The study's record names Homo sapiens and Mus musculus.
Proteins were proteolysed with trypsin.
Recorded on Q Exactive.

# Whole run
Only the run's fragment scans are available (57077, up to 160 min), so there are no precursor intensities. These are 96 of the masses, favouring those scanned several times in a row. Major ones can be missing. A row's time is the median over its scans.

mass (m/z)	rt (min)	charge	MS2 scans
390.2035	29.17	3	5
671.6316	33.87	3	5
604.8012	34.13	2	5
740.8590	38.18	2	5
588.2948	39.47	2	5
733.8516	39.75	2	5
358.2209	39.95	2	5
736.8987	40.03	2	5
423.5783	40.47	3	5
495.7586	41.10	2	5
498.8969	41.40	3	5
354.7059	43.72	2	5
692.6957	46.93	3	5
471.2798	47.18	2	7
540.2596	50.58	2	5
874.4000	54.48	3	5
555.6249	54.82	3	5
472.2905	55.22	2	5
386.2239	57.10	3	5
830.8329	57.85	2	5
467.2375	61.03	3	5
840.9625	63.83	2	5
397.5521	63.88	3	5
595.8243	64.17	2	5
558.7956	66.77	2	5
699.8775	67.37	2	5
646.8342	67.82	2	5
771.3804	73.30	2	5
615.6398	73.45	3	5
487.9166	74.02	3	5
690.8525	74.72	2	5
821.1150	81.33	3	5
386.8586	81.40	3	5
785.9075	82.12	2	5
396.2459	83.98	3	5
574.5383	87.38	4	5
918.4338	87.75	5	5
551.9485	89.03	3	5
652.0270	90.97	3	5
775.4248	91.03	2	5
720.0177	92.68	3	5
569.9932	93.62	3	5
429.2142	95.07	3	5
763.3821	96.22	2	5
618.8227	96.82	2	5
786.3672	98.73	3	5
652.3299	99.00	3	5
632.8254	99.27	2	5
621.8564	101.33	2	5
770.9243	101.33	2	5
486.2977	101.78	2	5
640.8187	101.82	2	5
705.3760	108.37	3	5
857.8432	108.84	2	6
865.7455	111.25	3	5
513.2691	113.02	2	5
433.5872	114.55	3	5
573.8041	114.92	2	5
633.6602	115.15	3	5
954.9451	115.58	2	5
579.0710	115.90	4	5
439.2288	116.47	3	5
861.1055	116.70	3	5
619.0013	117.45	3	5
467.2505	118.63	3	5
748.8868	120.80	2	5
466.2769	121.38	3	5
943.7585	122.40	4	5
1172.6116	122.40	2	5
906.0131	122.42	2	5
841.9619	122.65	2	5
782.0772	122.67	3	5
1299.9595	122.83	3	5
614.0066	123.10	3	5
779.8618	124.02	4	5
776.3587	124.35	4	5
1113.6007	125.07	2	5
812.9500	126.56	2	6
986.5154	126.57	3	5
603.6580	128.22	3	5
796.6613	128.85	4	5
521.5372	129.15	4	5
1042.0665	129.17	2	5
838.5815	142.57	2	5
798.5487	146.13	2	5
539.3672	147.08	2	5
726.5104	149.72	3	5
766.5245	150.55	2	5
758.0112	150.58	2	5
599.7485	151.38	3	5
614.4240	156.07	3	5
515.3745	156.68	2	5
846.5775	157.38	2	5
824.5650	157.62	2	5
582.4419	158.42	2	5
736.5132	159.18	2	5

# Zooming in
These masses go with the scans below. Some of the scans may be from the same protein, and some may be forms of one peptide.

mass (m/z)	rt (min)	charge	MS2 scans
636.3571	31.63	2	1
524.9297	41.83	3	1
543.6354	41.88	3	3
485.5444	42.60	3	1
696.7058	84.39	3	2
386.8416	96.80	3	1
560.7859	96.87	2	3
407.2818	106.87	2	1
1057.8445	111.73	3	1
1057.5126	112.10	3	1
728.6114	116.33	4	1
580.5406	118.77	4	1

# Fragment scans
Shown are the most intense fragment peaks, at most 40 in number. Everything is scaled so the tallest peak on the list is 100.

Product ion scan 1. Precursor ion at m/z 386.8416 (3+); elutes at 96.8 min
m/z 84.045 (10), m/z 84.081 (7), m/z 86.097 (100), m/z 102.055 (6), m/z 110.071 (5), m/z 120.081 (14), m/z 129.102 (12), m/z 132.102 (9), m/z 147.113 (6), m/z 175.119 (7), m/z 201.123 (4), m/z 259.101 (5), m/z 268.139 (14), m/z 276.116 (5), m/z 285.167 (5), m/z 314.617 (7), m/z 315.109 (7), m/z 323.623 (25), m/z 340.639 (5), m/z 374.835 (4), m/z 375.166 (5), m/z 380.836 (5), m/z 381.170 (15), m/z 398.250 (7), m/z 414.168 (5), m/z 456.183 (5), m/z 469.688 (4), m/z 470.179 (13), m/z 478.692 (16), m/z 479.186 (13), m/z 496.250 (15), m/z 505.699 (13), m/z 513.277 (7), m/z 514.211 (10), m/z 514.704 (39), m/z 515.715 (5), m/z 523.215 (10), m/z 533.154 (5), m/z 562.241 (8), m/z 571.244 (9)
Ion assignments:
132.102  y1 +L
285.167  b2 +QR
398.250  b3 +I
513.277  b4 +D
340.639  b5^2+ +E[Cation:Ca]
414.168  b6^2+ +F
478.692  b7^2+ +E
514.211  b8^2+ +A
268.139  b2-NH3
496.250  b4-NH3
469.688  b7-H2O^2+
470.179  b7-NH3^2+
505.699  b8-NH3^2+
380.836  p-H2O^3+
381.170  p-NH3^3+
84.045  Imm-E-H2O
86.097  Imm-L/I
102.055  Imm-E
120.081  Imm-F
Putative IDs:
  QRIDEFEAL with a calcium ion in place of two protons (+37.947 Da) (unlocalised) | 90%

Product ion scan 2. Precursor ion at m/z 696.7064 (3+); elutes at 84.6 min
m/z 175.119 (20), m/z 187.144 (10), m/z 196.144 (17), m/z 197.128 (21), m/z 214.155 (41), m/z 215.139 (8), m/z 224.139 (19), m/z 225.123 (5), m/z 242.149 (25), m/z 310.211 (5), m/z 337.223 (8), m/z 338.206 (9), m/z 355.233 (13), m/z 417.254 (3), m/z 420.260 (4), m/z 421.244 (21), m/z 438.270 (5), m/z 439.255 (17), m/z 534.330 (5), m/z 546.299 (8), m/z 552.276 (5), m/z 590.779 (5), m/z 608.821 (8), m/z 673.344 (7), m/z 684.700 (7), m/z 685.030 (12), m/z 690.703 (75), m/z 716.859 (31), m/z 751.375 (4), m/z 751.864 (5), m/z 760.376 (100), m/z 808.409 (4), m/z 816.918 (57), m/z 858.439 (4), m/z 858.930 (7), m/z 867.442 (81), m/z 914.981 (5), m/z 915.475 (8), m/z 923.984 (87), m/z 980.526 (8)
Ion assignments:
175.119  y1 +R
417.254  y3 +NK
546.299  y4 +E
552.276  y9^2+
608.821  y10^2+ +L
673.344  y11^2+ +E
716.859  y12^2+ +S
760.376  y13^2+ +S
816.918  y14^2+ +L
867.442  y15^2+ +T
923.984  y16^2+ +L
980.526  y17^2+ +L
242.149  b2 +QL
355.233  b3 +L
751.375  y13-H2O^2+
751.864  y13-NH3^2+
808.409  y14-NH3^2+
858.439  y15-H2O^2+
858.930  y15-NH3^2+
914.981  y16-H2O^2+
915.475  y16-NH3^2+
224.139  b2-H2O
225.123  b2-NH3
337.223  b3-H2O
338.206  b3-NH3
438.270  b4-H2O
439.255  b4-NH3
214.155  a2
690.703  p-H2O^3+
187.144  int. LT-CO
197.128  int. LT-H2O
215.139  int. LT
Putative IDs:
  QLLTLSSELSQARDENKR | 99%

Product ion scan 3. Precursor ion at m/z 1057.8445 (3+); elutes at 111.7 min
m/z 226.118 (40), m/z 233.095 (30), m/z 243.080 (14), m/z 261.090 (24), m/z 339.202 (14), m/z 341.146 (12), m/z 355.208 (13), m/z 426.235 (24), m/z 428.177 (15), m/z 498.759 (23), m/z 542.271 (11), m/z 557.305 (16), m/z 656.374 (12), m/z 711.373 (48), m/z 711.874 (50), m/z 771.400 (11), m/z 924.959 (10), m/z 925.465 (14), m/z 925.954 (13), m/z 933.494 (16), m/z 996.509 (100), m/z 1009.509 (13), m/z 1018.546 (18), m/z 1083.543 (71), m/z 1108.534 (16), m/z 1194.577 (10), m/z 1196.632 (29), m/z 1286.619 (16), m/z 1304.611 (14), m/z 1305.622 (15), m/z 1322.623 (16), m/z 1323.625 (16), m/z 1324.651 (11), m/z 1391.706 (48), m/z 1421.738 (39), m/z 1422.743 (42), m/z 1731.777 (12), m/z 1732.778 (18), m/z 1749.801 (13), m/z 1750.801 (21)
Ion assignments:
355.208  y3 +HAK
557.305  y5 +TT
656.374  y6 +V
771.400  y7 +D
996.509  y9 +PQ
498.759  y9^2+
1083.543  y10 +S
542.271  y10^2+
1196.632  y11 +L
1421.738  y13 +PQ
711.373  y13^2+
1108.534  y20^2+
1286.619  y23^2+ +GWI
1391.706  y25^2+ +PL
261.090  b2 +EM
1322.623  b11
243.080  b2-H2O
1304.611  b11-H2O
1732.778  b15-H2O
233.095  a2
226.118  int. QP
339.202  int. PQL
341.146  int. QPN[Deamidated]
426.235  int. SPQL
428.177  int. SPQD
711.874  y13^2+ isotope
1305.622  b11-H2O isotope
1323.625  b11 isotope
1422.743  y13 isotope
Putative IDs:
  EMEPLGWIHTQPN[Deamidated]ESPQLSPQDVTTHAK | 90%

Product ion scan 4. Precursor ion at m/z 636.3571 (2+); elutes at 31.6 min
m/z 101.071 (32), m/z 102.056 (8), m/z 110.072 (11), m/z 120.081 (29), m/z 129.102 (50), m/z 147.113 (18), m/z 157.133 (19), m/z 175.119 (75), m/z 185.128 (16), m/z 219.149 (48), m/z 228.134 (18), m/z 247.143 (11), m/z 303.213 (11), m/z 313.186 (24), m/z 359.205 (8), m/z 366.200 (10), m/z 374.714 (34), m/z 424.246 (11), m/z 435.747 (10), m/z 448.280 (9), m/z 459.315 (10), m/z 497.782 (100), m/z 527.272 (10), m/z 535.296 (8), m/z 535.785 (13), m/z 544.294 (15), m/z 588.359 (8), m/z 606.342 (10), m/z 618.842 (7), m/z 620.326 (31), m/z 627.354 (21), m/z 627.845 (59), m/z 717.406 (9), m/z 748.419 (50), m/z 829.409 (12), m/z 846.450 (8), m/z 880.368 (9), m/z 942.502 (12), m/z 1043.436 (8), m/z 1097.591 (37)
Ion assignments:
175.119  y1 +R
303.213  y2 +K
459.315  y3 +R
588.359  y4 +E
717.406  y5 +E
359.205  y5^2+
846.450  y6 +E
544.294  y8^2+ +QL
185.128  b2 +AL
313.186  b3 +Q
1097.591  b9
829.409  y6-NH3
942.502  y7-NH3
535.296  y8-H2O^2+
535.785  y8-NH3^2+
157.133  a2
627.354  p-H2O^2+
627.845  p-NH3^2+
101.071  Imm-Q
102.056  Imm-E
Putative IDs:
  ALQLEEERKR | 99%

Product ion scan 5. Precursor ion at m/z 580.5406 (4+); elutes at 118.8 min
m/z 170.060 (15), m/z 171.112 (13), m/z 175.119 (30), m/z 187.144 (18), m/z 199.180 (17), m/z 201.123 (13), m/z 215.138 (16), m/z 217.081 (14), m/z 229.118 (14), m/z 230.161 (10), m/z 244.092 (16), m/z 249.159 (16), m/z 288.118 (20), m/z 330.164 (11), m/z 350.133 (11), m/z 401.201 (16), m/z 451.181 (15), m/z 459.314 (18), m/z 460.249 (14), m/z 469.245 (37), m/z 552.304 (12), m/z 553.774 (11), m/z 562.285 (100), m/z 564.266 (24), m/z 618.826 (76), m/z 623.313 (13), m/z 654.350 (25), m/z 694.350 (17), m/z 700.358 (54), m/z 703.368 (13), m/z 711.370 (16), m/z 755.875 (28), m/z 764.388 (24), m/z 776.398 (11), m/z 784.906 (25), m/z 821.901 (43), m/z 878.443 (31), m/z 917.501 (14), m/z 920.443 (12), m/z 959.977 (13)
Ion assignments:
175.119  y1 +R
459.314  y3 +KR
230.161  y3^2+
469.245  y7^2+
562.285  y8^2+ +W
618.826  y9^2+ +L
700.358  y10^2+ +Y
764.388  y11^2+ +Q
821.901  y12^2+ +D
878.443  y13^2+ +L
959.977  y14^2+ +Y
215.138  b2 +IT
330.164  b3 +D
401.201  b4 +A
564.266  b5 +Y
920.443  b8 +LDQ
553.774  y8-NH3^2+
755.875  y11-NH3^2+
187.144  a2
201.123  int. LD-CO
217.081  int. TD
229.118  int. LD
244.092  int. DQ
288.118  int. TDA
350.133  int. DAY
451.181  int. TDAY
Putative IDs:
  ITDAYLDQYLWYEADKRR | 99%

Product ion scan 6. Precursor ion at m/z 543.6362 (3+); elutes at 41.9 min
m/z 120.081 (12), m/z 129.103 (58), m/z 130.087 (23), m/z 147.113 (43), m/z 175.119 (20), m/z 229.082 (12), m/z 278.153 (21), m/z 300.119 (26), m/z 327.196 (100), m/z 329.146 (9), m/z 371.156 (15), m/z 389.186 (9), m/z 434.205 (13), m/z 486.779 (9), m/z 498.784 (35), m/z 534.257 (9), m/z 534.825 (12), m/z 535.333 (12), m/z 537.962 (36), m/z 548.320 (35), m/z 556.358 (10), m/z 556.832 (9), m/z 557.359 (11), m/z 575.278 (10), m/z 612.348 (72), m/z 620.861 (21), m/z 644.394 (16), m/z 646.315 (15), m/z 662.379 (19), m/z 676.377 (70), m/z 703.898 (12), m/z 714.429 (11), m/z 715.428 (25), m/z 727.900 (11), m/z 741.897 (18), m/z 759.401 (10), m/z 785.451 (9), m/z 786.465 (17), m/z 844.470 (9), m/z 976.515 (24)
Ion assignments:
147.113  y1 +K
278.153  y2 +M
976.515  y8
327.196  b5^2+
498.784  b8^2+ +TIE
548.320  b9^2+ +V
612.348  b10^2+ +Q
676.377  b11^2+ +Q
741.897  b12^2+ +M
129.103  y1-H2O
130.087  y1-NH3
389.186  y3-NH3
727.900  y12-H2O^2+
537.962  p-NH3^3+
Putative IDs:
  RRKPDTIEVQQMK | 99%

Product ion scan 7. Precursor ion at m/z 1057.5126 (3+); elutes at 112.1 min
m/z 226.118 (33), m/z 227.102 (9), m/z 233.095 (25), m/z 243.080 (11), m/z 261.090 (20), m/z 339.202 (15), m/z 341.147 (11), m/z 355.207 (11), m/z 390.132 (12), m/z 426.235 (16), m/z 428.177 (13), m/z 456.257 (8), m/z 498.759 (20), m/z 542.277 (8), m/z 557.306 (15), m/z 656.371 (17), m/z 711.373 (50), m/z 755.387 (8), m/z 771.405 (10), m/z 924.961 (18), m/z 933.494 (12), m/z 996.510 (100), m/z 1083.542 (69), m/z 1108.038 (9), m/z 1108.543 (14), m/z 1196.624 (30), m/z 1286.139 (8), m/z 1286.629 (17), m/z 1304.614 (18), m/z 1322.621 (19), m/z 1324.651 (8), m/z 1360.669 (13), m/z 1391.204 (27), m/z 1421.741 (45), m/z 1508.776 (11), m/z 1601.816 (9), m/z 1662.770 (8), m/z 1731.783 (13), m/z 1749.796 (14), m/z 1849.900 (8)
Compared with scan 3, this peptide measures about 1.00 Da lighter. The peaks in common include scan 3's y7, y9, y9^2+, y10, y10^2+, y11, y13 and y13^2+. Shifted by that mass, divided by the ion's charge: that scan's y20^2+ to 1108.038, y23^2+ to 1286.139, y25^2+ to 1391.204.
Ion assignments:
355.207  y3 +HAK
456.257  y4 +T
557.306  y5 +T
656.371  y6 +V
771.405  y7 +D
996.510  y9 +PQ
498.759  y9^2+
1083.542  y10 +S
542.277  y10^2+
1196.624  y11 +L
1421.741  y13 +PQ
711.373  y13^2+
1508.776  y14 +S
924.961  y17^2+ +PNE
1108.038  y20^2+ +HTQ
1286.139  y23^2+ +GWI
1391.204  y25^2+ +PL
261.090  b2 +EM
390.132  b3 +E
1322.621  b11
1662.770  b14 +PNE
1749.796  b15 +S
243.080  b2-H2O
1304.614  b11-H2O
1731.783  b15-H2O
233.095  a2
226.118  int. QP
227.102  int. EP
339.202  int. PQL
341.147  int. PNE
426.235  int. SPQL
428.177  int. PNES
1108.543  y20^2+ isotope
Putative IDs:
  EMEPLGWIHTQPNESPQLSPQDVTTHAK | 99%

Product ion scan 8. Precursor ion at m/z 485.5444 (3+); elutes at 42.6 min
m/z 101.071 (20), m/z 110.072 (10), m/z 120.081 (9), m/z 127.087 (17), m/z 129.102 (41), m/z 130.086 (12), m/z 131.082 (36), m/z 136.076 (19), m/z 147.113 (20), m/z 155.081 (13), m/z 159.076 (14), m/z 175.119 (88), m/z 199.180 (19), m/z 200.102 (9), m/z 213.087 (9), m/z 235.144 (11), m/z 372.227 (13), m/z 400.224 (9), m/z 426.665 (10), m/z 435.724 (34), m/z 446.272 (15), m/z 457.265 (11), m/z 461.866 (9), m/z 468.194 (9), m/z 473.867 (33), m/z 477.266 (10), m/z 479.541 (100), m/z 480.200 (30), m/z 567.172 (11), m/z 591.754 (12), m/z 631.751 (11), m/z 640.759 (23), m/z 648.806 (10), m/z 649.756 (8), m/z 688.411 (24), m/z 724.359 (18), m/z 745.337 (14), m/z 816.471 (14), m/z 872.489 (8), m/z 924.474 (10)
Ion assignments: none
Putative IDs: unassigned

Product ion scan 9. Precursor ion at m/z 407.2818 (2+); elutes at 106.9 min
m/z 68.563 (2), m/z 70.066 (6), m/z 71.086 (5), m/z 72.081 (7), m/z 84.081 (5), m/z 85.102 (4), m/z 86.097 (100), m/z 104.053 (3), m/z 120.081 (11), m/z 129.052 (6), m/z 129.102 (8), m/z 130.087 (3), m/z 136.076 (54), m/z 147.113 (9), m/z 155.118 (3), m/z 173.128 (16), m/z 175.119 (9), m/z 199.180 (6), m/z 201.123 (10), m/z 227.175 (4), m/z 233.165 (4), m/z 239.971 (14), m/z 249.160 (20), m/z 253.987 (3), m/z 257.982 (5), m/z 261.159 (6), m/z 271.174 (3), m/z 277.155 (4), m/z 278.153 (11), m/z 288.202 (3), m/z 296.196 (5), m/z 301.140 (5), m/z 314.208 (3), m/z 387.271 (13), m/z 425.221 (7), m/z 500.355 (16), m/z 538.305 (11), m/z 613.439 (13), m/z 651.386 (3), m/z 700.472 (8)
Ion assignments:
175.119  y1 +R
288.202  y2 +L
387.271  y3 +V
500.355  y4 +L
613.439  y5 +L
700.472  y6 +S
201.123  b2 +LS
314.208  b3 +L
271.174  y2-NH3
296.196  b3-H2O
173.128  a2
199.180  int. LL-CO
227.175  int. LL
72.081  Imm-V
86.097  Imm-L/I
Putative IDs:
  LSLLVLR | 98%

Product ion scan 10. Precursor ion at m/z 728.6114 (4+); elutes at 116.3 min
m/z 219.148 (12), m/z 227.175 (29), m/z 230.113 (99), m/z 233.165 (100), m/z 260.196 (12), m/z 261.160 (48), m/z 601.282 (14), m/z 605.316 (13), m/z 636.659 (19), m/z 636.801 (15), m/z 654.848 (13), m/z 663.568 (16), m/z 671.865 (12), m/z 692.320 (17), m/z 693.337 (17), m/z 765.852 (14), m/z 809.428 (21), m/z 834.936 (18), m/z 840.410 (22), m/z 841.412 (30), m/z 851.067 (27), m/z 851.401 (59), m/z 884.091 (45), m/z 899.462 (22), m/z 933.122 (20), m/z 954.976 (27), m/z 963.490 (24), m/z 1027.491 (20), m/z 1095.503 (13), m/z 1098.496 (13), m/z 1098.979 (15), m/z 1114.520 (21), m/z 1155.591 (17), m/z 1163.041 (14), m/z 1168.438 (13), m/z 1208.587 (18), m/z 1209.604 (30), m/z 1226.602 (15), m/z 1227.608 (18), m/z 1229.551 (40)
Ion assignments:
809.428  y7
601.282  y10^2+ +YDN
636.801  y11^2+ +A
963.490  y17^2+
884.091  b23^3+
692.320  y12-NH3^2+
954.976  y17-NH3^2+
Putative IDs:
  LN[Deamidated]QSQREELGLIEQAYDNPHEALSR | 15%
  LNQSQREELGLIEQAYDNPHEALSR as its M+1 isotope | 5%
  LNQSQREELGLIEQ[Deamidated]AYDNPHEALSR | 5%
  LNQSQR[Deamidated]EELGLIEQAYDNPHEALSR | 5%
  none of these | 70%

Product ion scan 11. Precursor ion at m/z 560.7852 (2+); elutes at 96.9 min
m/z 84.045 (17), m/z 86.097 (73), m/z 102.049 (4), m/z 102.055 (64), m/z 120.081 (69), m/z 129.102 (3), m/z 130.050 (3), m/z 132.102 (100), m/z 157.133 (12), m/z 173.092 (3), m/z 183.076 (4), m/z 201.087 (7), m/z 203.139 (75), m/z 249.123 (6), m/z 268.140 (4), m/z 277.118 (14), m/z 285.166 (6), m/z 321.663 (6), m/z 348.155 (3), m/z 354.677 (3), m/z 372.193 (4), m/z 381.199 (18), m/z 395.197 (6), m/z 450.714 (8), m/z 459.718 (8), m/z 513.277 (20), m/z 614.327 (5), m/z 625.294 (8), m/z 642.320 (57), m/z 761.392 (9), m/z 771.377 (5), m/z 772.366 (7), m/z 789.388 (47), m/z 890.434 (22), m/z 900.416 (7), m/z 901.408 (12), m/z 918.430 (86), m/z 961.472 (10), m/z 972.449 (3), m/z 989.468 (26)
Compared with scan 1, the neutral mass is about 37.95 Da lighter. The peaks in common include that scan's b2, b4 and y1. Moved by the same mass, divided by the ion's charge: that scan's b5^2+ to 321.663, b6^2+ to 395.197, b7^2+ to 459.718.
Ion assignments:
132.102  y1 +L
203.139  y2 +A
285.166  b2 +QR
513.277  b4 +ID
642.320  b5 +E
321.663  b5^2+
789.388  b6 +F
395.197  b6^2+
918.430  b7 +E
459.718  b7^2+
989.468  b8 +A
268.140  b2-NH3
625.294  b5-NH3
771.377  b6-H2O
772.366  b6-NH3
900.416  b7-H2O
901.408  b7-NH3
450.714  b7-H2O^2+
972.449  b8-NH3
614.327  a5
761.392  a6
890.434  a7
961.472  a8
173.092  int. EA-CO
183.076  int. EA-H2O
201.087  int. EA
249.123  int. EF-CO
277.118  int. EF
348.155  int. FEA
84.045  Imm-E-H2O
86.097  Imm-L/I
102.055  Imm-E
120.081  Imm-F
Putative IDs:
  QRIDEFEAL | 99%

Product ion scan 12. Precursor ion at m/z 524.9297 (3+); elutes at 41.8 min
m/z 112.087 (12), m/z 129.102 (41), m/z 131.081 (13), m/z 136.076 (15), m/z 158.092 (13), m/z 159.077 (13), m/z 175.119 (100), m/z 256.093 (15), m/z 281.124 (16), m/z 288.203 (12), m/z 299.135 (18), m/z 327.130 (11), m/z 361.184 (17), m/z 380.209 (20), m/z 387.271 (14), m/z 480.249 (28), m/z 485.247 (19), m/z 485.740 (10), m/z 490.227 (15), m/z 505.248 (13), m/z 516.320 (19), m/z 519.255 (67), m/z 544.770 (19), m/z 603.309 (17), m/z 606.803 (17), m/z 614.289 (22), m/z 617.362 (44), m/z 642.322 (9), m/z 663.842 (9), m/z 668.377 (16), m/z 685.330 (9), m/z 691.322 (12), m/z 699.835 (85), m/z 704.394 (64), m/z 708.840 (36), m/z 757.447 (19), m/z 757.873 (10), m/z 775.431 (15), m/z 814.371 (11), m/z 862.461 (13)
Ion assignments:
175.119  y1 +R
361.184  y3 +AD
490.227  y4 +E
603.309  y5 +L
380.209  y6^2+ +R
480.249  y8^2+ +AE
544.770  y9^2+ +E
708.840  y12^2+ +AQE
485.247  b4
614.289  b5 +E
685.330  b6 +A
814.371  b7 +E
485.740  b8^2+ +R
606.803  b10^2+ +LE
642.322  b11^2+ +A
699.835  b12^2+ +D
158.092  y1-NH3
299.135  b5-NH3^2+
691.322  b12-NH3^2+
519.255  p-NH3^3+
112.087  Imm-R-NH3
Putative IDs:
  RAQEEAERLEADR | 99%

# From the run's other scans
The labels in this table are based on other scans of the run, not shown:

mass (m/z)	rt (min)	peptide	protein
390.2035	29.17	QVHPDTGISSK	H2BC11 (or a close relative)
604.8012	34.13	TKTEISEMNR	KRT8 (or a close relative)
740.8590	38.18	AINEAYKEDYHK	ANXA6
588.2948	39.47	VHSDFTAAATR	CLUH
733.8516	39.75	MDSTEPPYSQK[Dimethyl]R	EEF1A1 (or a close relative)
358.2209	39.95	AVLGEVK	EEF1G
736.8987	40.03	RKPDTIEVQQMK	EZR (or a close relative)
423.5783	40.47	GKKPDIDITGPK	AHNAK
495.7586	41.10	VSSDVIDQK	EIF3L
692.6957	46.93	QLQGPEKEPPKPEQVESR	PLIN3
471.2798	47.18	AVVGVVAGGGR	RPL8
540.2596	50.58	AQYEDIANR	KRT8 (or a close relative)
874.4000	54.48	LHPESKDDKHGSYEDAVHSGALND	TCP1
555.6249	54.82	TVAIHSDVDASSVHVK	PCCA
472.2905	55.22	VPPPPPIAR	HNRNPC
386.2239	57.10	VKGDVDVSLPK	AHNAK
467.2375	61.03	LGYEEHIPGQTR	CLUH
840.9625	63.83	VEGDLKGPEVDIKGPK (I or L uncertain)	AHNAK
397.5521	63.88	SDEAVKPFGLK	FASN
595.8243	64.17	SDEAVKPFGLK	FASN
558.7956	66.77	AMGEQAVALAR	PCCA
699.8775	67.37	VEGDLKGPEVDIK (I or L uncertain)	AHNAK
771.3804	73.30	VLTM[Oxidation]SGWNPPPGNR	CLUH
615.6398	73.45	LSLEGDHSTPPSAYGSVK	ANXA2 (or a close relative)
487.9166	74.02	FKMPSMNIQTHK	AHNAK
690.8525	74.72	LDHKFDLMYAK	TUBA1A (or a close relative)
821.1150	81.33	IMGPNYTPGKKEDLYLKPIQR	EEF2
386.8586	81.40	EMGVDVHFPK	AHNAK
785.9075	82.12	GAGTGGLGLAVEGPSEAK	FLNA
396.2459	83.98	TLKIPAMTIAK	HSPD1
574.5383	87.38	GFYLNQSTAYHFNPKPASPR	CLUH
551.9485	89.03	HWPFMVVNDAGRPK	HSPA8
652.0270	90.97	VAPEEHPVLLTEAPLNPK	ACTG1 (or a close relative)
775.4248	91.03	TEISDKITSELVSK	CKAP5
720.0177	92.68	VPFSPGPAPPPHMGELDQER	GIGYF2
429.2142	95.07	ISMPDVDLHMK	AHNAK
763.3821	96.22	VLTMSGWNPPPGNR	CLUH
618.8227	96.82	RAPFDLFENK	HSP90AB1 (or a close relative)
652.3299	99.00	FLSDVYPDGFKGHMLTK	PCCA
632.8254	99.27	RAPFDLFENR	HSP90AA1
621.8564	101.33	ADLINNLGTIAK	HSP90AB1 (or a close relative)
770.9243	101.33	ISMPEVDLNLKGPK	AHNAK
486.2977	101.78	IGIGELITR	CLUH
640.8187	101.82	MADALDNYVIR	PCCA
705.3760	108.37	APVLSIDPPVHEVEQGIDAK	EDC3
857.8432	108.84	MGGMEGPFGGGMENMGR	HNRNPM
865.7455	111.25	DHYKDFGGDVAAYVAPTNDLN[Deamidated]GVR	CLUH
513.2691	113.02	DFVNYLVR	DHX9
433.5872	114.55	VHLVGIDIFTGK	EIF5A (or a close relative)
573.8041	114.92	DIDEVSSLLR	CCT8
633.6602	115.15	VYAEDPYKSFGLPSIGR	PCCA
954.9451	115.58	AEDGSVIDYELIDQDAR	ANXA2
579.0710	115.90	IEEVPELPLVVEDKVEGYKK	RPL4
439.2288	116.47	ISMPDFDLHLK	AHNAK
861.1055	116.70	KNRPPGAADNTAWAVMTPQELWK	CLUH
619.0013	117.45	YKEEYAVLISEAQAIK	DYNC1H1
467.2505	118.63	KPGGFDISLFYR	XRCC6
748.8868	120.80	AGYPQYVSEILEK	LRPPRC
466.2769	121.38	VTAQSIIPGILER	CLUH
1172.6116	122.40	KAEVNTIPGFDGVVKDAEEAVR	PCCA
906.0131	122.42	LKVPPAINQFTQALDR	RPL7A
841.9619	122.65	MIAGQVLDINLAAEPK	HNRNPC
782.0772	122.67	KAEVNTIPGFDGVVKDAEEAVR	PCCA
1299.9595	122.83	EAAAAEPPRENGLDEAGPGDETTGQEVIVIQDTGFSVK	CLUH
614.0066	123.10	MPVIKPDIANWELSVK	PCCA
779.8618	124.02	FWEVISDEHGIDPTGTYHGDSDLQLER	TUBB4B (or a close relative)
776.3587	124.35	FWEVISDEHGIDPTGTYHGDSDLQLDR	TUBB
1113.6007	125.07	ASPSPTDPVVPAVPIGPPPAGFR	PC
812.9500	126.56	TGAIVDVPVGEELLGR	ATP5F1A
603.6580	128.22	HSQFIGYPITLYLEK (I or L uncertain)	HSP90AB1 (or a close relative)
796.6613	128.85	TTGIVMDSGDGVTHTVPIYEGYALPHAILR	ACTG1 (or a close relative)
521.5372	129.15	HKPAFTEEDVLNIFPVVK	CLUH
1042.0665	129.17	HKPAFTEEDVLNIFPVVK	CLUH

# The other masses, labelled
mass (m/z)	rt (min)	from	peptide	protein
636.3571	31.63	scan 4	ALQLEEERKR	EZR
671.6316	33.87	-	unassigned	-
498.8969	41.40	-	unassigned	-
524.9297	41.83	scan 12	RAQEEAERLEADR	EZR
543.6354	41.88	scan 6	RRKPDTIEVQQMK	EZR (or a close relative)
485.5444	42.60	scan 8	unassigned	-
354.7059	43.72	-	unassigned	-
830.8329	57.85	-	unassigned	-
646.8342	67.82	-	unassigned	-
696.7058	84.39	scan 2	QLLTLSSELSQARDENKR	EZR
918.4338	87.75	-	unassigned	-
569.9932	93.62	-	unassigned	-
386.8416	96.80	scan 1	QRIDEFEAL and a calcium ion in place of two protons (+37.947 Da), position not fixed by the fragments	EZR
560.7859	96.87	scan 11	QRIDEFEAL	EZR
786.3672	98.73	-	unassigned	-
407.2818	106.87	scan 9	LSLLVLR	TJP3 (or a close relative)
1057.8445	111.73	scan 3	EMEPLGWIHTQPN[Deamidated]ESPQLSPQDVTTHAK	PRPF8
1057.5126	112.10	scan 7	EMEPLGWIHTQPNESPQLSPQDVTTHAK	PRPF8
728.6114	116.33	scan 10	LN[Deamidated]QSQREELGLIEQAYDNPHEALSR (only a guess)	PRPF8, if the peptide is right
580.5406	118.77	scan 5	ITDAYLDQYLWYEADKRR	PRPF8
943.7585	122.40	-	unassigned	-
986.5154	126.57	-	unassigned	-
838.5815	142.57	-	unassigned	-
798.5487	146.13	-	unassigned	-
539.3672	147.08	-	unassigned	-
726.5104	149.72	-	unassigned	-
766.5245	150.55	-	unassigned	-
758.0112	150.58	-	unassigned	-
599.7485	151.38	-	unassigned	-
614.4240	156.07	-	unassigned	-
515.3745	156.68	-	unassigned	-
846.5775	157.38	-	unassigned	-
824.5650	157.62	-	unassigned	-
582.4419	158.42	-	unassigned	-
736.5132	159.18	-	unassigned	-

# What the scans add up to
- Scans 1, 2, 4, 6, 11 and 12: 5 peptides of Ezrin (EZR, P15311). These scans cover residues 294-306, 372-393, 530-547 and 578-586 of its 586 residues. 1 of the peptides could also come from a close relative.
- Scans 3, 5 and 7: 2 peptides of Pre-mRNA-processing-splicing factor 8 (PRPF8, Q6P2Q9). These scans cover residues 917-934 and 2171-2198 of its 2335 residues. Scan 10 may belong here too.